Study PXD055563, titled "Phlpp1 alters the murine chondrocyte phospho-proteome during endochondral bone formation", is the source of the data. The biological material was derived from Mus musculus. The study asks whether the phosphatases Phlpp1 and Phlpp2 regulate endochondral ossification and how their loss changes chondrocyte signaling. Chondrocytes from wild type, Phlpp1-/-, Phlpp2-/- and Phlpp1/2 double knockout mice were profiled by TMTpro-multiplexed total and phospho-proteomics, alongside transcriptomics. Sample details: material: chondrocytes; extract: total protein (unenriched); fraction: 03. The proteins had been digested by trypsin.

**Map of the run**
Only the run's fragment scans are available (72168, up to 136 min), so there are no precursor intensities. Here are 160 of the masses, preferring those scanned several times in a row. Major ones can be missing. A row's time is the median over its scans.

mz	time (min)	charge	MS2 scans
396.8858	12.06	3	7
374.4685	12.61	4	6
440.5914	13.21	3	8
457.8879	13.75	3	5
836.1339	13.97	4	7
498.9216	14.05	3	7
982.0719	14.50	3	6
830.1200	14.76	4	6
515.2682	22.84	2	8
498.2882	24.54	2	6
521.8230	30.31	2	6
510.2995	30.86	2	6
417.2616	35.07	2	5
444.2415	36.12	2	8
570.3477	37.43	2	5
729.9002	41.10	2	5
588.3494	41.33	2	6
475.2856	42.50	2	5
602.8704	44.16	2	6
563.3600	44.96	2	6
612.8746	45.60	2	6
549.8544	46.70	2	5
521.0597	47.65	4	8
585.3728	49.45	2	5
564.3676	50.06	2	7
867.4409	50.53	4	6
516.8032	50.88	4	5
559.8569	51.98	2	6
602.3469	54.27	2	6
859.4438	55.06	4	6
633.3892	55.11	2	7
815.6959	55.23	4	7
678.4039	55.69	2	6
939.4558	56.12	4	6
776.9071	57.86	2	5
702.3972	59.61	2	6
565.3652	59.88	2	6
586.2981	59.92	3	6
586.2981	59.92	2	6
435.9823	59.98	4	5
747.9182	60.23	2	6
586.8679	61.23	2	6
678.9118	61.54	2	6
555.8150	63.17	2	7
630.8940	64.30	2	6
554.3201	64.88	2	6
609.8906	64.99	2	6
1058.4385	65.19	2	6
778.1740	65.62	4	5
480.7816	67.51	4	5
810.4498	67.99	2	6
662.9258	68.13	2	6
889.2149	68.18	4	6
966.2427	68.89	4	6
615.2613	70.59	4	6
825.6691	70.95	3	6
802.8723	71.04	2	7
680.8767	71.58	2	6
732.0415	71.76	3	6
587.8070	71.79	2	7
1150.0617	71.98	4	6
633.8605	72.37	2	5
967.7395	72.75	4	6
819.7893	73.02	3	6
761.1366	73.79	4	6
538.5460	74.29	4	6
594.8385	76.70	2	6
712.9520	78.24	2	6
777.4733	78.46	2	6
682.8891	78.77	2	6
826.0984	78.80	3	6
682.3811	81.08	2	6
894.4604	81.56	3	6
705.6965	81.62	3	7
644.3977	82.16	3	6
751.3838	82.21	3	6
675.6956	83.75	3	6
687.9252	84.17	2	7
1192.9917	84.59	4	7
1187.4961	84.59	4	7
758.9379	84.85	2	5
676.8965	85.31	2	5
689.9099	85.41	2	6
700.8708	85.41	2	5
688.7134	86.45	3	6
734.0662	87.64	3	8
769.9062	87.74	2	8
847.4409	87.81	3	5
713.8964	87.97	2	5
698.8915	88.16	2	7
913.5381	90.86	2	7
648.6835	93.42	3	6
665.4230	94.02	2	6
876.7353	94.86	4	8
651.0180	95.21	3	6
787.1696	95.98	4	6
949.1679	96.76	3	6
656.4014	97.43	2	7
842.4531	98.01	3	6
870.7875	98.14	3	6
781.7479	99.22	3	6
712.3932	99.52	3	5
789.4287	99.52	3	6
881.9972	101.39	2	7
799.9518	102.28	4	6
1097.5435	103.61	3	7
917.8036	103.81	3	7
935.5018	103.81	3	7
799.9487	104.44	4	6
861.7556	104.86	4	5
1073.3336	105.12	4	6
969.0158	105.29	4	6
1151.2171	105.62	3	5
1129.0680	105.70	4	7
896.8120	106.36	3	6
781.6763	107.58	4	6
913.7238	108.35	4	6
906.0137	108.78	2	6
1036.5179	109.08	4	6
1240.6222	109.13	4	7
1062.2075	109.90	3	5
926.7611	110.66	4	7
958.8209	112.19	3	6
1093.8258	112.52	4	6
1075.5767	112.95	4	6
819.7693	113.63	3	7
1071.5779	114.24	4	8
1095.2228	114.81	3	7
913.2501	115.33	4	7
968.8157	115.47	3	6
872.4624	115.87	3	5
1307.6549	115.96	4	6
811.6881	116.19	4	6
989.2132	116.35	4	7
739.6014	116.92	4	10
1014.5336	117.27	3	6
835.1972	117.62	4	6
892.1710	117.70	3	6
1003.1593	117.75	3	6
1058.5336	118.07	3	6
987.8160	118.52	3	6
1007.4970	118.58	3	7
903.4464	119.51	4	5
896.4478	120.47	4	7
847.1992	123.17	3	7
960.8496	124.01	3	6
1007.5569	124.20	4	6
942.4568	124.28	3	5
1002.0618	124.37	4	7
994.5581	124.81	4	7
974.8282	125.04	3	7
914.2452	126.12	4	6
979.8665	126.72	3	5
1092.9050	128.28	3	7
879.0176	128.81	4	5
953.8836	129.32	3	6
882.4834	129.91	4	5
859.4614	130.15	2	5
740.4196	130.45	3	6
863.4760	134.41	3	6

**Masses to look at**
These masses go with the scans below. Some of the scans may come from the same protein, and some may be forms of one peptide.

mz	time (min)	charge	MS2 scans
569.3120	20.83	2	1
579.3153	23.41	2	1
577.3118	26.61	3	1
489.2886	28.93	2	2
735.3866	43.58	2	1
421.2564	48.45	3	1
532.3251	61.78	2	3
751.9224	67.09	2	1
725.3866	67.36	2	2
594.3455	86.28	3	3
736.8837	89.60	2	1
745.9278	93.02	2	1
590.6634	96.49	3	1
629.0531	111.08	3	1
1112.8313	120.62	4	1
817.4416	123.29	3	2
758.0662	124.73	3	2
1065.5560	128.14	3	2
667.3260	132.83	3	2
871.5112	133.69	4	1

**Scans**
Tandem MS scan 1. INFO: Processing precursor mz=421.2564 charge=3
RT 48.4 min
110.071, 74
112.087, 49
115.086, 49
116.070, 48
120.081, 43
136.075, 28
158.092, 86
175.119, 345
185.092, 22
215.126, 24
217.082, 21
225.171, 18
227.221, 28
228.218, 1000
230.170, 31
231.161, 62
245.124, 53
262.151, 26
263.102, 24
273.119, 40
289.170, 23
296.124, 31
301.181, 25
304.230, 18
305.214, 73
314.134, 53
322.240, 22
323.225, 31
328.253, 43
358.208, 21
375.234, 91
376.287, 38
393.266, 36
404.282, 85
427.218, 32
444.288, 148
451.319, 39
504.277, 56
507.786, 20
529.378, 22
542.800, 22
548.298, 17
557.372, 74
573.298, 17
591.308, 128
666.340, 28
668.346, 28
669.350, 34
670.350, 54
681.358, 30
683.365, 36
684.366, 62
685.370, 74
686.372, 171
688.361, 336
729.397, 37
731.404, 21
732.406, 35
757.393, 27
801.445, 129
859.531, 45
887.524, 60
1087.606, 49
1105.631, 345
Proposed peptide: (+304.21)-RLPSELSR
Confidence in the match: 99%
Runners-up: none found
Ion assignments: y1 175.119, y2 262.151, y3 375.234, y4 504.277, y5 591.308, y6 688.361, y7 801.445, b1++ 231.161, b5 887.524, y1-NH3 158.092, y2-NH3 245.124, y3-NH3 358.208, y5-H2O 573.298, y6-H2O 670.350, b2-NH3 557.372, a5 859.531, internal PSE-H2O 296.124, internal PSE 314.134, internal LPSE 427.218, immonium R-NH3 112.087, tag ion 305.214

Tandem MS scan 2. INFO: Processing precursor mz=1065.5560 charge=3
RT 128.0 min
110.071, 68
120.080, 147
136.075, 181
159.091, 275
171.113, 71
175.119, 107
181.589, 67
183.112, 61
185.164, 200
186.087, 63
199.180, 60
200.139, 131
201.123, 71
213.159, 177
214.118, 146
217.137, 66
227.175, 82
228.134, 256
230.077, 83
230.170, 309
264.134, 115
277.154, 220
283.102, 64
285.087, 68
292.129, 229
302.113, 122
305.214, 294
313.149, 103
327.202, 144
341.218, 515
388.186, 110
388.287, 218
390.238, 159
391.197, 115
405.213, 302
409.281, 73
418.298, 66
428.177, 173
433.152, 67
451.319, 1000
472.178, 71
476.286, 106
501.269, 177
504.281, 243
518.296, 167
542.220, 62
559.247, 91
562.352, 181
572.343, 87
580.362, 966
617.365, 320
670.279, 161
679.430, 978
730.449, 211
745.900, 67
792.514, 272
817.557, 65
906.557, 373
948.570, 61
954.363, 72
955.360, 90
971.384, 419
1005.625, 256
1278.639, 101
Proposed peptide: LVQYLLMNPTNDGGQWDMLVNIVEK(+304.21)
Confidence in the match: 90%
Runners-up: none found
Ion assignments: y1 451.319, y2 580.362, y3 679.430, y4 792.514, y5 906.557, y6 1005.625, b2 213.159, b3 341.218, b4 504.281, b5 617.365, b6 730.449, y2-H2O 562.352, a2 185.164, a4 476.286, internal GQ 186.087, internal LL-CO 199.180, internal VQ-CO 200.139, internal VN 214.118, internal LL 227.175, internal VQ 228.134, internal ND 230.077, internal QY-CO 264.134, internal YL 277.154, internal QY 292.129, internal WD 302.113, internal NPT 313.149, internal LVN 327.202, internal YLL 390.238, internal VQY 391.197, internal QYL 405.213, internal PTND 428.177, internal WDM 433.152, internal QYLL 518.296, internal PTNDGG 542.220, immonium Y 136.075, immonium W 159.091, tag ion 305.214

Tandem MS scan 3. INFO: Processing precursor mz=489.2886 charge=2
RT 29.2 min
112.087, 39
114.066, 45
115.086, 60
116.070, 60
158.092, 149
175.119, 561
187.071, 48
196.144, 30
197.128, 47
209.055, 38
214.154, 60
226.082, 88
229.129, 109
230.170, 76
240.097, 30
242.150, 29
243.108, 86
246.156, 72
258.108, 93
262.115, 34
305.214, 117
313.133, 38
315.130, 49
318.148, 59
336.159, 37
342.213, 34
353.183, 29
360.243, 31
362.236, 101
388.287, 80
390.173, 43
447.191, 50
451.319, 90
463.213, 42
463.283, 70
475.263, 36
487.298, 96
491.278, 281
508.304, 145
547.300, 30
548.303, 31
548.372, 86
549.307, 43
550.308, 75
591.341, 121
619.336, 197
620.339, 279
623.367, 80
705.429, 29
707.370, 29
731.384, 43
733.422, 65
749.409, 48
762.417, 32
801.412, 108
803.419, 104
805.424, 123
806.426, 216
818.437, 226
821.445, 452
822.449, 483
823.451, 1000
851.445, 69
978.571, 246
Proposed peptide: (+304.21)-GEVAAAR
Confidence in the match: 80%
Runners-up: something else, 20%
Ion assignments: y1 175.119, y2 246.156, y5 487.298, b1 362.236, b2 491.278, y1-NH3 158.092, y2-NH3 229.129, a2 463.283, immonium R-NH3 112.087, tag ion 305.214

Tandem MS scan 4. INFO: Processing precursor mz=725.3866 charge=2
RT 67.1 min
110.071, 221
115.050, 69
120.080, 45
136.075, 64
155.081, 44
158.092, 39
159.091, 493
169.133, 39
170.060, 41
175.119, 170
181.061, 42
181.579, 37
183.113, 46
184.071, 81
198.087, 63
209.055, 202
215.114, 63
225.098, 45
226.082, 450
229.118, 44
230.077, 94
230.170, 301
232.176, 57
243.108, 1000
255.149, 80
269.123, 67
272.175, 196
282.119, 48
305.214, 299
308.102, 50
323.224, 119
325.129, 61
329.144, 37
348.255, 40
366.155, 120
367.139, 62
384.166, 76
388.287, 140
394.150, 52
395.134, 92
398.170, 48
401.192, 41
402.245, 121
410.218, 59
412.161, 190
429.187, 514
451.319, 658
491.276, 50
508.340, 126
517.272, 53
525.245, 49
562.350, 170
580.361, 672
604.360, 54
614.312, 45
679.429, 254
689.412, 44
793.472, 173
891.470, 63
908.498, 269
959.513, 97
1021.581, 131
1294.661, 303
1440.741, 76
Proposed peptide: NQWIDNVEK(+304.21)
Confidence in the match: 99%
Runners-up: none found
Ion assignments: y1 451.319, y2 580.361, y3 679.429, y4 793.472, y5 908.498, y6 1021.581, b2 243.108, b3 429.187, y2-H2O 562.350, y5-NH3 891.470, b2-H2O 225.098, b2-NH3 226.082, b3-NH3 412.161, b4-NH3 525.245, a2 215.114, a3 401.192, internal ID 229.118, internal DN 230.077, internal DNV 329.144, immonium W 159.091, tag ion 305.214

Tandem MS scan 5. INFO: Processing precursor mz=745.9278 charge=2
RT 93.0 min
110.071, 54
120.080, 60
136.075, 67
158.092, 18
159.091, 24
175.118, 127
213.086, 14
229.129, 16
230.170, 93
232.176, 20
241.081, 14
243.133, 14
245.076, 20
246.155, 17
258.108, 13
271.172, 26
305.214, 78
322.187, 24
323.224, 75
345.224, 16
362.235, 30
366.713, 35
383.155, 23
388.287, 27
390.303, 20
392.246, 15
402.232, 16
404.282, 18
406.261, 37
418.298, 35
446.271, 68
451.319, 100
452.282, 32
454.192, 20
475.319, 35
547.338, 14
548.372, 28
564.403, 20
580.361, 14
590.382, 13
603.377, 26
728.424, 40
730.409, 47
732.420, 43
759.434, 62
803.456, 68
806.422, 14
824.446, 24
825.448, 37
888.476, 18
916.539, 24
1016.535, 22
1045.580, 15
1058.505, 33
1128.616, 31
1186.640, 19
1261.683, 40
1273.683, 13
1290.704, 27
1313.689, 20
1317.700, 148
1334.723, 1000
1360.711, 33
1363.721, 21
Proposed peptide: (+304.21)-GLQEALETVAR
Confidence in the match: 99%
Runners-up: none found
Ion assignments: y1 175.118, y2 246.155, y3 345.224, y4 446.271, y7 759.434, y8 888.476, y9 1016.535, b1 362.235, b2 475.319, b3 603.377, b4 732.420, b5 803.456, b6 916.539, b7 1045.580, y1-NH3 158.092, y2-NH3 229.129, b8-H2O 1128.616, tag ion 305.214

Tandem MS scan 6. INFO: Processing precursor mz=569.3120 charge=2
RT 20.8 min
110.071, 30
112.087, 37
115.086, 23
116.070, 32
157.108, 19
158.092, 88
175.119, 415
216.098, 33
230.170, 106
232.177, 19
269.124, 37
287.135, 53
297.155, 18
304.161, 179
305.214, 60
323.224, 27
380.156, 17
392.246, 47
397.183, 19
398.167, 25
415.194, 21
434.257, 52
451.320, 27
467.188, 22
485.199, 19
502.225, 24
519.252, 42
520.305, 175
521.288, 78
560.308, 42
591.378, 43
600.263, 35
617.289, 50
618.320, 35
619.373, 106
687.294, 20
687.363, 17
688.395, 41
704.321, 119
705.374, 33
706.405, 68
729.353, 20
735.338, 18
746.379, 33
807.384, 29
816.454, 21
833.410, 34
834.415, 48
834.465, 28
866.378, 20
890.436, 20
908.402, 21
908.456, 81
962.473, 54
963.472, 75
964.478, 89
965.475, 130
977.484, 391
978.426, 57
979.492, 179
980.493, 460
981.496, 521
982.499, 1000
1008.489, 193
Proposed peptide: (+304.21)-SQVSQER
Confidence in the match: 99%
Runners-up: none found
Ion assignments: y1 175.119, y2 304.161, y4 519.252, y5 618.320, y6 746.379, b1 392.246, b2 520.305, b3 619.373, b4 706.405, b5 834.465, y1-H2O 157.108, y1-NH3 158.092, y2-NH3 287.135, y3-NH3 415.194, y4-NH3 502.225, y6-NH3 729.353, b4-H2O 688.395, b5-H2O 816.454, a3 591.378, precursor-H2O++ 560.308, immonium R-NH3 112.087, tag ion 305.214

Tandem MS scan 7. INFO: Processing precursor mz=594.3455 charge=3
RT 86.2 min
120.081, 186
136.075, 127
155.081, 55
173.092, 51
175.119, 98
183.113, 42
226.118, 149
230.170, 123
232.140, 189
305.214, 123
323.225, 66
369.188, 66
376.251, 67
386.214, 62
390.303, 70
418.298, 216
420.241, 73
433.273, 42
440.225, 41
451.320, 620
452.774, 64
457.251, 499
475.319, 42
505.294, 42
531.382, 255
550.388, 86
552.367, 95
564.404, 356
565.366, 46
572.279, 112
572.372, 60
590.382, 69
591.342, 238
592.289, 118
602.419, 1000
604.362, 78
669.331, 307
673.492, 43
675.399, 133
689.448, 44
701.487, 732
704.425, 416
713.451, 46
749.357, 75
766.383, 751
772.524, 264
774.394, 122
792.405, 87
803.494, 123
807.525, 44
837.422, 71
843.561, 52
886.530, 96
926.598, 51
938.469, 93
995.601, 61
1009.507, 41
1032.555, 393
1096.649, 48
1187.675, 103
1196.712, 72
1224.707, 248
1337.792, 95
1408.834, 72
Proposed peptide: (+304.21)-LLAVAATAPPDAPNR
Confidence in the match: 99%
Runners-up: none found
Ion assignments: y1 175.119, y3 386.214, y4 457.251, y5 572.279, y6 669.331, y7 766.383, y8 837.422, y9 938.469, y10 1009.507, b1 418.298, b2 531.382, b3 602.419, b4 701.487, b5 772.524, b6 843.561, y3-NH3 369.188, y4-NH3 440.225, y7-NH3 749.357, b7-H2O 926.598, a1 390.303, a4 673.492, internal AT-H2O 155.081, internal AT 173.092, tag ion 305.214

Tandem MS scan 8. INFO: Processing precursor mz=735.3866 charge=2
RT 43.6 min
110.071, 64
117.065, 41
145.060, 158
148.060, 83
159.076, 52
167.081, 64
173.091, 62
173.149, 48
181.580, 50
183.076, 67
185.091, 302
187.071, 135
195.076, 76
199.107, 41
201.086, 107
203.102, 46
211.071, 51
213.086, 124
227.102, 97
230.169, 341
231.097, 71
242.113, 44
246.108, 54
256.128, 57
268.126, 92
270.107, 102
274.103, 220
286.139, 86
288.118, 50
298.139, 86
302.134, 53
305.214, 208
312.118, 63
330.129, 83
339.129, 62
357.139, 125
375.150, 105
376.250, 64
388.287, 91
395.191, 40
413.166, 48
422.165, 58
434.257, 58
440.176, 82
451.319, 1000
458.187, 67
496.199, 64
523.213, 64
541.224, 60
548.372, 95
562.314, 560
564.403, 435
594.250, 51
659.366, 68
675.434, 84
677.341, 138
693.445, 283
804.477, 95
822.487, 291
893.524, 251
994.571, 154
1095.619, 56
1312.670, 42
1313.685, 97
Proposed peptide: SGETTTAEEIK(+304.21)
Confidence in the match: 99%
Runners-up: none found
Ion assignments: y1 451.319, y2 564.403, y3 693.445, y4 822.487, y5 893.524, y6 994.571, y7 1095.619, b2 145.060, b3 274.103, b4 375.150, y3-H2O 675.434, y4-H2O 804.477, b4-H2O 357.139, b5-H2O 458.187, a2 117.065, a3 246.108, internal GE-CO 159.076, internal TA 173.091, internal AE-H2O 183.076, internal TT-H2O 185.091, internal GE 187.071, internal AE 201.086, internal TT 203.102, internal ET-H2O 213.086, internal ET 231.097, internal GET-H2O 270.107, internal GET 288.118, internal TAE 302.134, internal AEE-H2O 312.118, internal AEE 330.129, tag ion 305.214

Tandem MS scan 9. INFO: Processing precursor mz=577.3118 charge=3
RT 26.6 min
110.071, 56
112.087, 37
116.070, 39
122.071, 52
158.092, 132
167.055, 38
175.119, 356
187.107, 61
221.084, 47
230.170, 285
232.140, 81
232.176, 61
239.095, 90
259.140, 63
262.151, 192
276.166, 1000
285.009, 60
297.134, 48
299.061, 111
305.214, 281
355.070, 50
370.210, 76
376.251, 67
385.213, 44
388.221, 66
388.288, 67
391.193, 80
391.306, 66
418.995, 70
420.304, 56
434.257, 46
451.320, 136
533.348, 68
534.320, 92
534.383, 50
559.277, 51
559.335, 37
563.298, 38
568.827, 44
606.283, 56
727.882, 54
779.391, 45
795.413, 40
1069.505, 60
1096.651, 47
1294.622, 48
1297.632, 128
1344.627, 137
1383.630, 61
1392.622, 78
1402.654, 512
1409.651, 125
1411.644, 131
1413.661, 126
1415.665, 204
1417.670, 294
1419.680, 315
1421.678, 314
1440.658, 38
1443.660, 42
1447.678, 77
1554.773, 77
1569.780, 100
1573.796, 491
Proposed peptide: (+304.21)-EEK(+304.21)ETNDTR
Confidence in the match: 99%
Runners-up: none found
Ion assignments: y1 175.119, y2 276.166, y3 391.193, y5 606.283, b1 434.257, b2 563.298, b7++ 727.882, y1-NH3 158.092, y2-NH3 259.140, immonium R-NH3 112.087, tag ion 305.214

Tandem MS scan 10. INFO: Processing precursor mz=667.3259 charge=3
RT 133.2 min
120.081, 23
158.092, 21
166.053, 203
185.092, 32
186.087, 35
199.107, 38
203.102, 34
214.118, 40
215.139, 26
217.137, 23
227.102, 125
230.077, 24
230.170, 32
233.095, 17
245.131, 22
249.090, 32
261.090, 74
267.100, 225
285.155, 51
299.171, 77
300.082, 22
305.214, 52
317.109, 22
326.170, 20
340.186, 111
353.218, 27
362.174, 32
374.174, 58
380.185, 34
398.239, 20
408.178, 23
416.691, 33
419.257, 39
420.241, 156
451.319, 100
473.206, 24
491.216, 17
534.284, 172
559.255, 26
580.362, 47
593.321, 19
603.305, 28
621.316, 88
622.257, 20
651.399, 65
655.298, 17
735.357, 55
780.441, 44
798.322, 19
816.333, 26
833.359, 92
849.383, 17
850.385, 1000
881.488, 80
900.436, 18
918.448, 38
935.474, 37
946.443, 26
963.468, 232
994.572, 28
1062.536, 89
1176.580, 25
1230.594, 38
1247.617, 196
Proposed peptide: (+304.21)-NN(+0.98)SNDIVNAIMELTM(+15.99)
Confidence in the match: 65%
Runners-up: (+304.21)-N(+0.98)NSNDIVNAIMELTM(+15.99), 30%
Same sequence; the site is what is uncertain.
Ion assignments for the leading candidate: y1 166.053, y2 267.100, y3 380.185, b1 419.257, b2 534.284, b3 621.316, b4 735.357, b5 850.385, b6 963.468, b7 1062.536, b8 1176.580, b9 1247.617, y2-CH4SO 203.102, y2-H2O 249.090, y3-H2O 362.174, y4-H2O 491.216, y5-H2O 622.257, b3-H2O 603.305, b5-NH3 833.359, b6-NH3 946.443, b9-NH3 1230.594, a3 593.321, a6 935.474, internal NA-CO 158.092, internal NA 186.087, internal VN 214.118, internal LT 215.139, internal IM-CO 217.137, internal ND 230.077, internal ME-CO 233.095, internal IM 245.131, internal ME 261.090, internal VNA 285.155, internal NAI 299.171, internal N(+0.98)SN 317.109, internal IME 374.174, internal IVNA 398.239, tag ion 305.214

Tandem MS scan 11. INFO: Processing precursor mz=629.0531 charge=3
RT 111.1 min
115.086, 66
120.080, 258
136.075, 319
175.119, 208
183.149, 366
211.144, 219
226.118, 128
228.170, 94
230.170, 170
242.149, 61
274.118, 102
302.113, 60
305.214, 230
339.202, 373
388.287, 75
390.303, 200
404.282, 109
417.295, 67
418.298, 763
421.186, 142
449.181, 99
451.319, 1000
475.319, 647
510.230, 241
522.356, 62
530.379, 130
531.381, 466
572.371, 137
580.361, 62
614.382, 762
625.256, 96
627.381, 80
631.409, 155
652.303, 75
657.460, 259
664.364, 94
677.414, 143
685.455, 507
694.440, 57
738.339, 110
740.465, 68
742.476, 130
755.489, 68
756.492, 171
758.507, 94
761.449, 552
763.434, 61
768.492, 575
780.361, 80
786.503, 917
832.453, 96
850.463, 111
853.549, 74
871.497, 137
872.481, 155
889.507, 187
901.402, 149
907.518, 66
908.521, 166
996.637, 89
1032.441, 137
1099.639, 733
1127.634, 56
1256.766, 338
Proposed peptide: (+304.21)-IGPITPLQFYK(+304.21)
Confidence in the match: 99%
Runners-up: none found
Ion assignments: y1 451.319, y2 614.382, y3 761.449, y4 889.507, y6 1099.639, b1 418.298, b2 475.319, b3 572.371, b4 685.455, b5 786.503, b7 996.637, y4-H2O 871.497, y4-NH3 872.481, b5-H2O 768.492, a1 390.303, a4 657.460, a5 758.507, internal PI-CO 183.149, internal PI 211.144, internal LQ 242.149, internal PLQ 339.202, immonium F 120.080, immonium Y 136.075, tag ion 305.214
Likely interfering peptide: (+304.21)-LLPQVMYLDGYDR (3+), giving y1 175.119, y4 510.230, b2 531.381, y5 625.256, y6 738.339, b4 756.492, y7 901.402, y8 1032.441

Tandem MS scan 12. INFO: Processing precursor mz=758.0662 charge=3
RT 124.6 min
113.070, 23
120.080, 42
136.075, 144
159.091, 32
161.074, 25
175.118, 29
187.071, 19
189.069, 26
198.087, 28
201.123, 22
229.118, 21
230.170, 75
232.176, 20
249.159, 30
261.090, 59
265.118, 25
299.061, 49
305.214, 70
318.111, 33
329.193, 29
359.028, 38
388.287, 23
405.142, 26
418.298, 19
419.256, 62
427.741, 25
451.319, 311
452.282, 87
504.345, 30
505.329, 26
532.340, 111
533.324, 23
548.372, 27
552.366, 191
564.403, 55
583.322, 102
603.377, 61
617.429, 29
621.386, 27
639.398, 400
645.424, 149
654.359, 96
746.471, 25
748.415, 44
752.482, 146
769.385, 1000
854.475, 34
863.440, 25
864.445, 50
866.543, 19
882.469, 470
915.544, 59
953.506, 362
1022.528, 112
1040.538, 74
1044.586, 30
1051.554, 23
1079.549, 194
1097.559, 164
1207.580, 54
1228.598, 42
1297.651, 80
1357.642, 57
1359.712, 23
Proposed peptide: (+304.21)-FMADIASGMEYLSTK(+304.21)
Confidence in the match: 99%
Runners-up: none found
Ion assignments: y1 451.319, y2 552.366, y3 639.398, y4 752.482, y5 915.544, y6 1044.586, b1 452.282, b2 583.322, b3 654.359, b4 769.385, b5 882.469, b6 953.506, b7 1040.538, b8 1097.559, b9 1228.598, b10 1357.642, y3-H2O 621.386, b7-H2O 1022.528, b8-H2O 1079.549, a5 854.475, internal GM-CO 161.074, internal AD 187.071, internal GM 189.069, internal LS 201.123, internal DI 229.118, internal ME 261.090, internal MAD 318.111, internal SGME 405.142, immonium F 120.080, immonium Y 136.075, tag ion 305.214

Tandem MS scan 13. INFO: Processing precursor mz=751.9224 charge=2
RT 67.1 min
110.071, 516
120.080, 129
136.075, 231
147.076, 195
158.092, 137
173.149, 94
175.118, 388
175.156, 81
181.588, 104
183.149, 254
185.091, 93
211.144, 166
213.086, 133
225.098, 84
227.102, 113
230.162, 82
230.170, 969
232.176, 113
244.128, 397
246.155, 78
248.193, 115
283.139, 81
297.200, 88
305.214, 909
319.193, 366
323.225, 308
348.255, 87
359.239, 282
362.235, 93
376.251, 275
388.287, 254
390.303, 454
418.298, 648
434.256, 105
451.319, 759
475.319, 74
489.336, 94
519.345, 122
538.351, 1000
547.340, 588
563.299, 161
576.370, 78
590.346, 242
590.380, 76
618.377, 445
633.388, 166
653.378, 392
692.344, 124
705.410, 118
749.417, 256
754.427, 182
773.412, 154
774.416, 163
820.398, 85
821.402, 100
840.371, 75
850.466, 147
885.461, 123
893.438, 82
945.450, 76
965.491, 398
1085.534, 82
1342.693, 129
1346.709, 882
Proposed peptide: (+304.21)-LEAMTN(+0.98)SK(+304.21)
Confidence in the match: 99%
Runners-up: none found
Ion assignments: y1 451.319, y2 538.351, y3 653.378, y4 754.427, y5 885.461, b1 418.298, b2 547.340, b3 618.377, b4 749.417, b5 850.466, b6 965.491, a1 390.303, a2 519.345, a3 590.380, tag ion 305.214

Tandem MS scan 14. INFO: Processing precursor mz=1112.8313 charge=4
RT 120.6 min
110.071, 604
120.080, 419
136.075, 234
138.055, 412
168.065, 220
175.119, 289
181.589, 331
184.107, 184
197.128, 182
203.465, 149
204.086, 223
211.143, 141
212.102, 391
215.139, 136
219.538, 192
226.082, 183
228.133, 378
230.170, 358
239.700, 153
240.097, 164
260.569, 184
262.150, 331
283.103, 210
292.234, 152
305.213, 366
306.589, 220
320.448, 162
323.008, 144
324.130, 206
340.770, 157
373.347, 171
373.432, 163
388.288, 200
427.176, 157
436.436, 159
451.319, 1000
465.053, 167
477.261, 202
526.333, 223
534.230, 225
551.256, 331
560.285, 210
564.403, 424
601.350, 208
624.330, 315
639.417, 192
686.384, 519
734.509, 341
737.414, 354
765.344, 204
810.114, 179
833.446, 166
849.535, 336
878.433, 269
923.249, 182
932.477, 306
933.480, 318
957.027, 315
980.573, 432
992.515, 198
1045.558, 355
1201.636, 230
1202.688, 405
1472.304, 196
Proposed peptide: unknown

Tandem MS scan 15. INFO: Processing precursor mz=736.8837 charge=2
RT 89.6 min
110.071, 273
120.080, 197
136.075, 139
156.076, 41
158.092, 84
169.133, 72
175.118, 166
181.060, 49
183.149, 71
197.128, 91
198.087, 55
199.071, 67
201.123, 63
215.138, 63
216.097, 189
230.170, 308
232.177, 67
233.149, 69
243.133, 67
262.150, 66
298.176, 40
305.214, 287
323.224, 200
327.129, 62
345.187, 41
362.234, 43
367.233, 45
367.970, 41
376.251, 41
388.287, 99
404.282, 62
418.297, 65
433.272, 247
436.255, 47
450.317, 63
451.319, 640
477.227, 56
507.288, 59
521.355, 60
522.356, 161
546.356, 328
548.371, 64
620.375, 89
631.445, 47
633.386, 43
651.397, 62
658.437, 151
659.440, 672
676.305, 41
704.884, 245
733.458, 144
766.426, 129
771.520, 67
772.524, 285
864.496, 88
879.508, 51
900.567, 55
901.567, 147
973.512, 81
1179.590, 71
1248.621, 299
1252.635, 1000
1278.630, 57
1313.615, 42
Proposed peptide: (+304.21)-MALLMAEM(+15.99)SR
Confidence in the match: 80%
Runners-up: (+304.21)-MALLM(+15.99)AEMSR, 5%
Same sequence; the site is what is uncertain.
Ion assignments for the leading candidate: y1 175.118, y2 262.150, b1 436.255, b2 507.288, b3 620.375, b4 733.458, b5 864.496, y1-NH3 158.092, y3-CH4SO 345.187, y6-CH4SO 676.305, y9-CH4SO 973.512, precursor-CH4SO++ 704.884, tag ion 305.214
Likely interfering peptide: (+304.21)-QLLLESQSQLDEAK(+304.21) (3+), giving y1 451.319, y2 522.356, b2 546.356, y3 651.397, b3 659.440, y4 766.426, b4 772.524, y5 879.508, b5 901.567

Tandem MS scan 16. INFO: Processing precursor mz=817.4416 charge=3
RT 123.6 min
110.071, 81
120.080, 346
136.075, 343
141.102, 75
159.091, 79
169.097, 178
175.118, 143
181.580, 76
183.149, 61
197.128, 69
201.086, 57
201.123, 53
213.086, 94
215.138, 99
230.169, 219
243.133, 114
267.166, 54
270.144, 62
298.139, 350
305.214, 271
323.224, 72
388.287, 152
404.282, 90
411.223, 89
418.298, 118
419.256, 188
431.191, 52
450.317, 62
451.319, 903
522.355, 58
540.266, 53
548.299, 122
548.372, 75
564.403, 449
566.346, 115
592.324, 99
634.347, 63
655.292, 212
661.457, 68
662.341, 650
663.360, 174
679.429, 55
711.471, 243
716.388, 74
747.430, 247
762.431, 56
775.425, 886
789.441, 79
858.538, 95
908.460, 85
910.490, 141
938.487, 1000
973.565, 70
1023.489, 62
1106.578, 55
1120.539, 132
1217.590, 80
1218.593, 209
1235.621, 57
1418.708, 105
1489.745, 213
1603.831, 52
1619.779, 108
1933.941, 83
Proposed peptide: (+304.21)-GGENIYPAELEDFFLK(+304.21)
Confidence in the match: 99%
Runners-up: none found
Ion assignments: y1 451.319, y2 564.403, y3 711.471, y4 858.538, y5 973.565, b2 419.256, b3 548.299, b4 662.341, b5 775.425, b6 938.487, b8 1106.578, b9 1235.621, b9-NH3 1218.593, a4 634.347, a5 747.430, a6 910.490, internal PA-CO 141.102, internal PA 169.097, internal AE 201.086, internal EL-CO 215.138, internal EL 243.133, internal PAE 298.139, internal PAEL 411.223, internal PAELE 540.266, internal PAELED 655.292, immonium F 120.080, immonium Y 136.075, tag ion 305.214

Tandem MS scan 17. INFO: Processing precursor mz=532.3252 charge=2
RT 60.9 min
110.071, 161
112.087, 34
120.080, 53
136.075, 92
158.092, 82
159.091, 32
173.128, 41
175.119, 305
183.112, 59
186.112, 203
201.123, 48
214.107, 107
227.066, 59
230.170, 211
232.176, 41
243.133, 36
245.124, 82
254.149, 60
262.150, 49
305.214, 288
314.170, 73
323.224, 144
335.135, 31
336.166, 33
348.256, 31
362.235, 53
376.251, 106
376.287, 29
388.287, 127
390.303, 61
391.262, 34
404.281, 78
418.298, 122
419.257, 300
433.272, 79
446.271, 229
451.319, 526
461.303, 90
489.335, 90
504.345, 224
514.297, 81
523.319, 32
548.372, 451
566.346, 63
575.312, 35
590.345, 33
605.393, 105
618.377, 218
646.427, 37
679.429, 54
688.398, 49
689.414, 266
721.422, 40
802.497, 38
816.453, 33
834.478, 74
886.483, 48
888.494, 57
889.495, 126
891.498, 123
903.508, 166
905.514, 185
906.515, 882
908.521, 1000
Proposed peptide: (+304.21)-ALEAISR
Confidence in the match: 80%
Runners-up: something else, 20%
Ion assignments: y1 175.119, y2 262.150, y4 446.271, y5 575.312, y6 688.398, b1 376.251, b2 489.335, b3 618.377, b4 689.414, b5 802.497, y1-NH3 158.092, y2-NH3 245.124, a1 348.256, precursor-H2O++ 523.319, immonium R-NH3 112.087, tag ion 305.214

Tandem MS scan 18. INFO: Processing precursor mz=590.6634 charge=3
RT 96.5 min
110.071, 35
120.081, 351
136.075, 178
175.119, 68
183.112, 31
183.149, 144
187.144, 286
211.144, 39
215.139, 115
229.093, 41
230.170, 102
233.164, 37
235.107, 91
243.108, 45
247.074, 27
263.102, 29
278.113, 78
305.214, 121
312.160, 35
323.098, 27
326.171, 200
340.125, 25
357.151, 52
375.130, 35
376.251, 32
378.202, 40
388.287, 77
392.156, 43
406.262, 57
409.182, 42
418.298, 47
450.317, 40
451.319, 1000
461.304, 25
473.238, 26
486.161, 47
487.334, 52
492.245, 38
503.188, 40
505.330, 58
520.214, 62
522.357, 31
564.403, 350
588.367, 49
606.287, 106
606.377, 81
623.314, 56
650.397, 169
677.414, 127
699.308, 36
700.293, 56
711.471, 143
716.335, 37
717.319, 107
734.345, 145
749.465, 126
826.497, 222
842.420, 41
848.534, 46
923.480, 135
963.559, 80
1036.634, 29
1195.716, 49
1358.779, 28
Proposed peptide: TLYNNQPIDFLK(+304.21)
Confidence in the match: 99%
Runners-up: none found
Ion assignments: y1 451.319, y2 564.403, y3 711.471, y4 826.497, y6 1036.634, b2 215.139, b3 378.202, b4 492.245, b5 606.287, b6 734.345, b6-H2O 716.335, b6-NH3 717.319, a2 187.144, internal PI-CO 183.149, internal PI 211.144, internal NN 229.093, internal DF-CO 235.107, internal NQ 243.108, internal DF 263.102, internal YN 278.113, internal PID 326.171, internal NNQ 357.151, internal YNN 392.156, internal PIDF 473.238, internal YNNQ 520.214, immonium F 120.081, immonium Y 136.075, tag ion 305.214

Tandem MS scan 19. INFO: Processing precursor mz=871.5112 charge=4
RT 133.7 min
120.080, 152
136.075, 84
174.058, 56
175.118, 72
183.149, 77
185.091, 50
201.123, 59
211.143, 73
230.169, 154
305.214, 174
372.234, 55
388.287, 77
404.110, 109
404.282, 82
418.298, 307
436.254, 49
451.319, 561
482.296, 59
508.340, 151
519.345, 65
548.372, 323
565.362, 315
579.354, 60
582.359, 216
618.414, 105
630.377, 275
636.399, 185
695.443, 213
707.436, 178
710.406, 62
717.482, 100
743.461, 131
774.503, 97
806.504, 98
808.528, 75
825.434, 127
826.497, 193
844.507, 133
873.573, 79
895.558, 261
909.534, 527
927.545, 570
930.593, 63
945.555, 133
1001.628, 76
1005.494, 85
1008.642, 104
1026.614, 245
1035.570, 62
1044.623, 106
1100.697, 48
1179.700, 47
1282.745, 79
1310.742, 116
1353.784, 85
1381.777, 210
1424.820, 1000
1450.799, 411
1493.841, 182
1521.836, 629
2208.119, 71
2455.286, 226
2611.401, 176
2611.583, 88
Proposed peptide: (+304.21)-LPDLTTVISVDAPLPGTLLLDDIVAAGGK(+304.21)
Confidence in the match: 90%
Runners-up: none found
Ion assignments: y1 451.319, y2 508.340, y3 565.362, y4 636.399, y5 707.436, y6 806.504, b1 418.298, b3 630.377, b4 743.461, b5 844.507, b6 945.555, b7 1044.623, b5-H2O 826.497, b6-H2O 927.545, b7-H2O 1026.614, internal PGTLL 482.296, tag ion 305.214

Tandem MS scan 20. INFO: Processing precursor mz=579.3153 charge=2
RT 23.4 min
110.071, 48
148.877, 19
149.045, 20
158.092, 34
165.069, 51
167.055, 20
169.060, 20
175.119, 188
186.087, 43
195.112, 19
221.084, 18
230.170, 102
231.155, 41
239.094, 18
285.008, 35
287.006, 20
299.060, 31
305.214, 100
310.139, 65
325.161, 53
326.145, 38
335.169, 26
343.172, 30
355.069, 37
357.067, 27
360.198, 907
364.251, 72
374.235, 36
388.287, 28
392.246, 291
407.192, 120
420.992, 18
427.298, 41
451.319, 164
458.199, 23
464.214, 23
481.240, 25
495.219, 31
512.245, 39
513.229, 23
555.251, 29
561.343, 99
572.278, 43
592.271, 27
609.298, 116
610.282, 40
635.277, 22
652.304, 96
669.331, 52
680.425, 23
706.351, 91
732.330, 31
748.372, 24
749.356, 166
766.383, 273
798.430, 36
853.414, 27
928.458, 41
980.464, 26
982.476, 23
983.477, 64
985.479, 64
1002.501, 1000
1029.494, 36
Proposed peptide: (+304.21)-SPPPDGQR
Confidence in the match: 99%
Runners-up: none found
Ion assignments: y1 175.119, y3 360.198, y5 572.278, y6 669.331, y6++ 335.169, y7 766.383, b1 392.246, b5 798.430, y1-NH3 158.092, y3-NH3 343.172, y4-NH3 458.199, y5-NH3 555.251, y6-NH3 652.304, y7-H2O 748.372, y7-NH3 749.356, a1 364.251, internal GQ 186.087, internal PP 195.112, internal PPD 310.139, internal PPPD 407.192, internal PPPDG 464.214, internal PPDGQ 495.219, internal PPPDGQ 592.271, tag ion 305.214

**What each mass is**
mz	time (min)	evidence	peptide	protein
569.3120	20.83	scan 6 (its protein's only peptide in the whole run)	(+304.21)-SQVSQER	Cdr2l (rests on one peptide)
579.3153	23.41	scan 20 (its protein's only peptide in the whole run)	(+304.21)-SPPPDGQR	Snx21 (rests on one peptide)
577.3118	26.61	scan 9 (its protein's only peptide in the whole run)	(+304.21)-EEK(+304.21)ETNDTR	Pdzd8 (rests on one peptide)
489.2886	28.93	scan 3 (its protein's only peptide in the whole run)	(+304.21)-GEVAAAR (uncertain)	Uncharacterized protein (Q8C7P0), if the peptide is right (rests on one peptide)
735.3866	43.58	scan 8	SGETTTAEEIK(+304.21)	Acsf2
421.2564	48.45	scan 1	(+304.21)-RLPSELSR	Crlf1
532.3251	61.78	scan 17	(+304.21)-ALEAISR (uncertain)	Acsf2, if the peptide is right
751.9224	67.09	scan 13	(+304.21)-LEAMTN(+0.98)SK(+304.21)	Vcl
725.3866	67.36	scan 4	NQWIDNVEK(+304.21)	Vcl
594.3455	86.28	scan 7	(+304.21)-LLAVAATAPPDAPNR	Vcl
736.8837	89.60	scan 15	(+304.21)-MALLMAEM(+15.99)SR (site uncertain)	Vcl
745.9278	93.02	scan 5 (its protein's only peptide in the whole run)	(+304.21)-GLQEALETVAR	Ovca2 (rests on one peptide)
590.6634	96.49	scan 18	TLYNNQPIDFLK(+304.21)	Blmh
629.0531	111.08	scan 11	(+304.21)-IGPITPLQFYK(+304.21)	Blmh
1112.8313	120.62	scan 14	unlabelled	-
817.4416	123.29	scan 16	(+304.21)-GGENIYPAELEDFFLK(+304.21)	Acsf2
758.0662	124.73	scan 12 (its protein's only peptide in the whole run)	(+304.21)-FMADIASGMEYLSTK(+304.21)	Axl (rests on one peptide)
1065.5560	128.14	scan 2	LVQYLLMNPTNDGGQWDMLVNIVEK(+304.21)	Blmh
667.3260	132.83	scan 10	(+304.21)-NN(+0.98)SNDIVNAIMELTM(+15.99) (site uncertain)	Naca
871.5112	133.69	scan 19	(+304.21)-LPDLTTVISVDAPLPGTLLLDDIVAAGGK(+304.21)	Acsf2

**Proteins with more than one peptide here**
- Scans 2, 11 and 18: 3 peptides of Bleomycin hydrolase (Blmh, Q8R016). These scans cover residues 132-156, 245-255 and 298-309 of its 455 residues.
- Scans 4, 7, 13 and 15: 4 peptides of Vinculin (Vcl, Q64727). These scans cover residues 374-381, 608-622, 700-708 and 926-935 of its 1066 residues.
- Scans 8, 16 and 19: 3 peptides of Medium-chain acyl-CoA ligase ACSF2, mitochondrial (Acsf2, Q8VCW8). These scans cover residues 210-238, 516-531 and 560-570 of its 615 residues. Scan 17 may belong here too.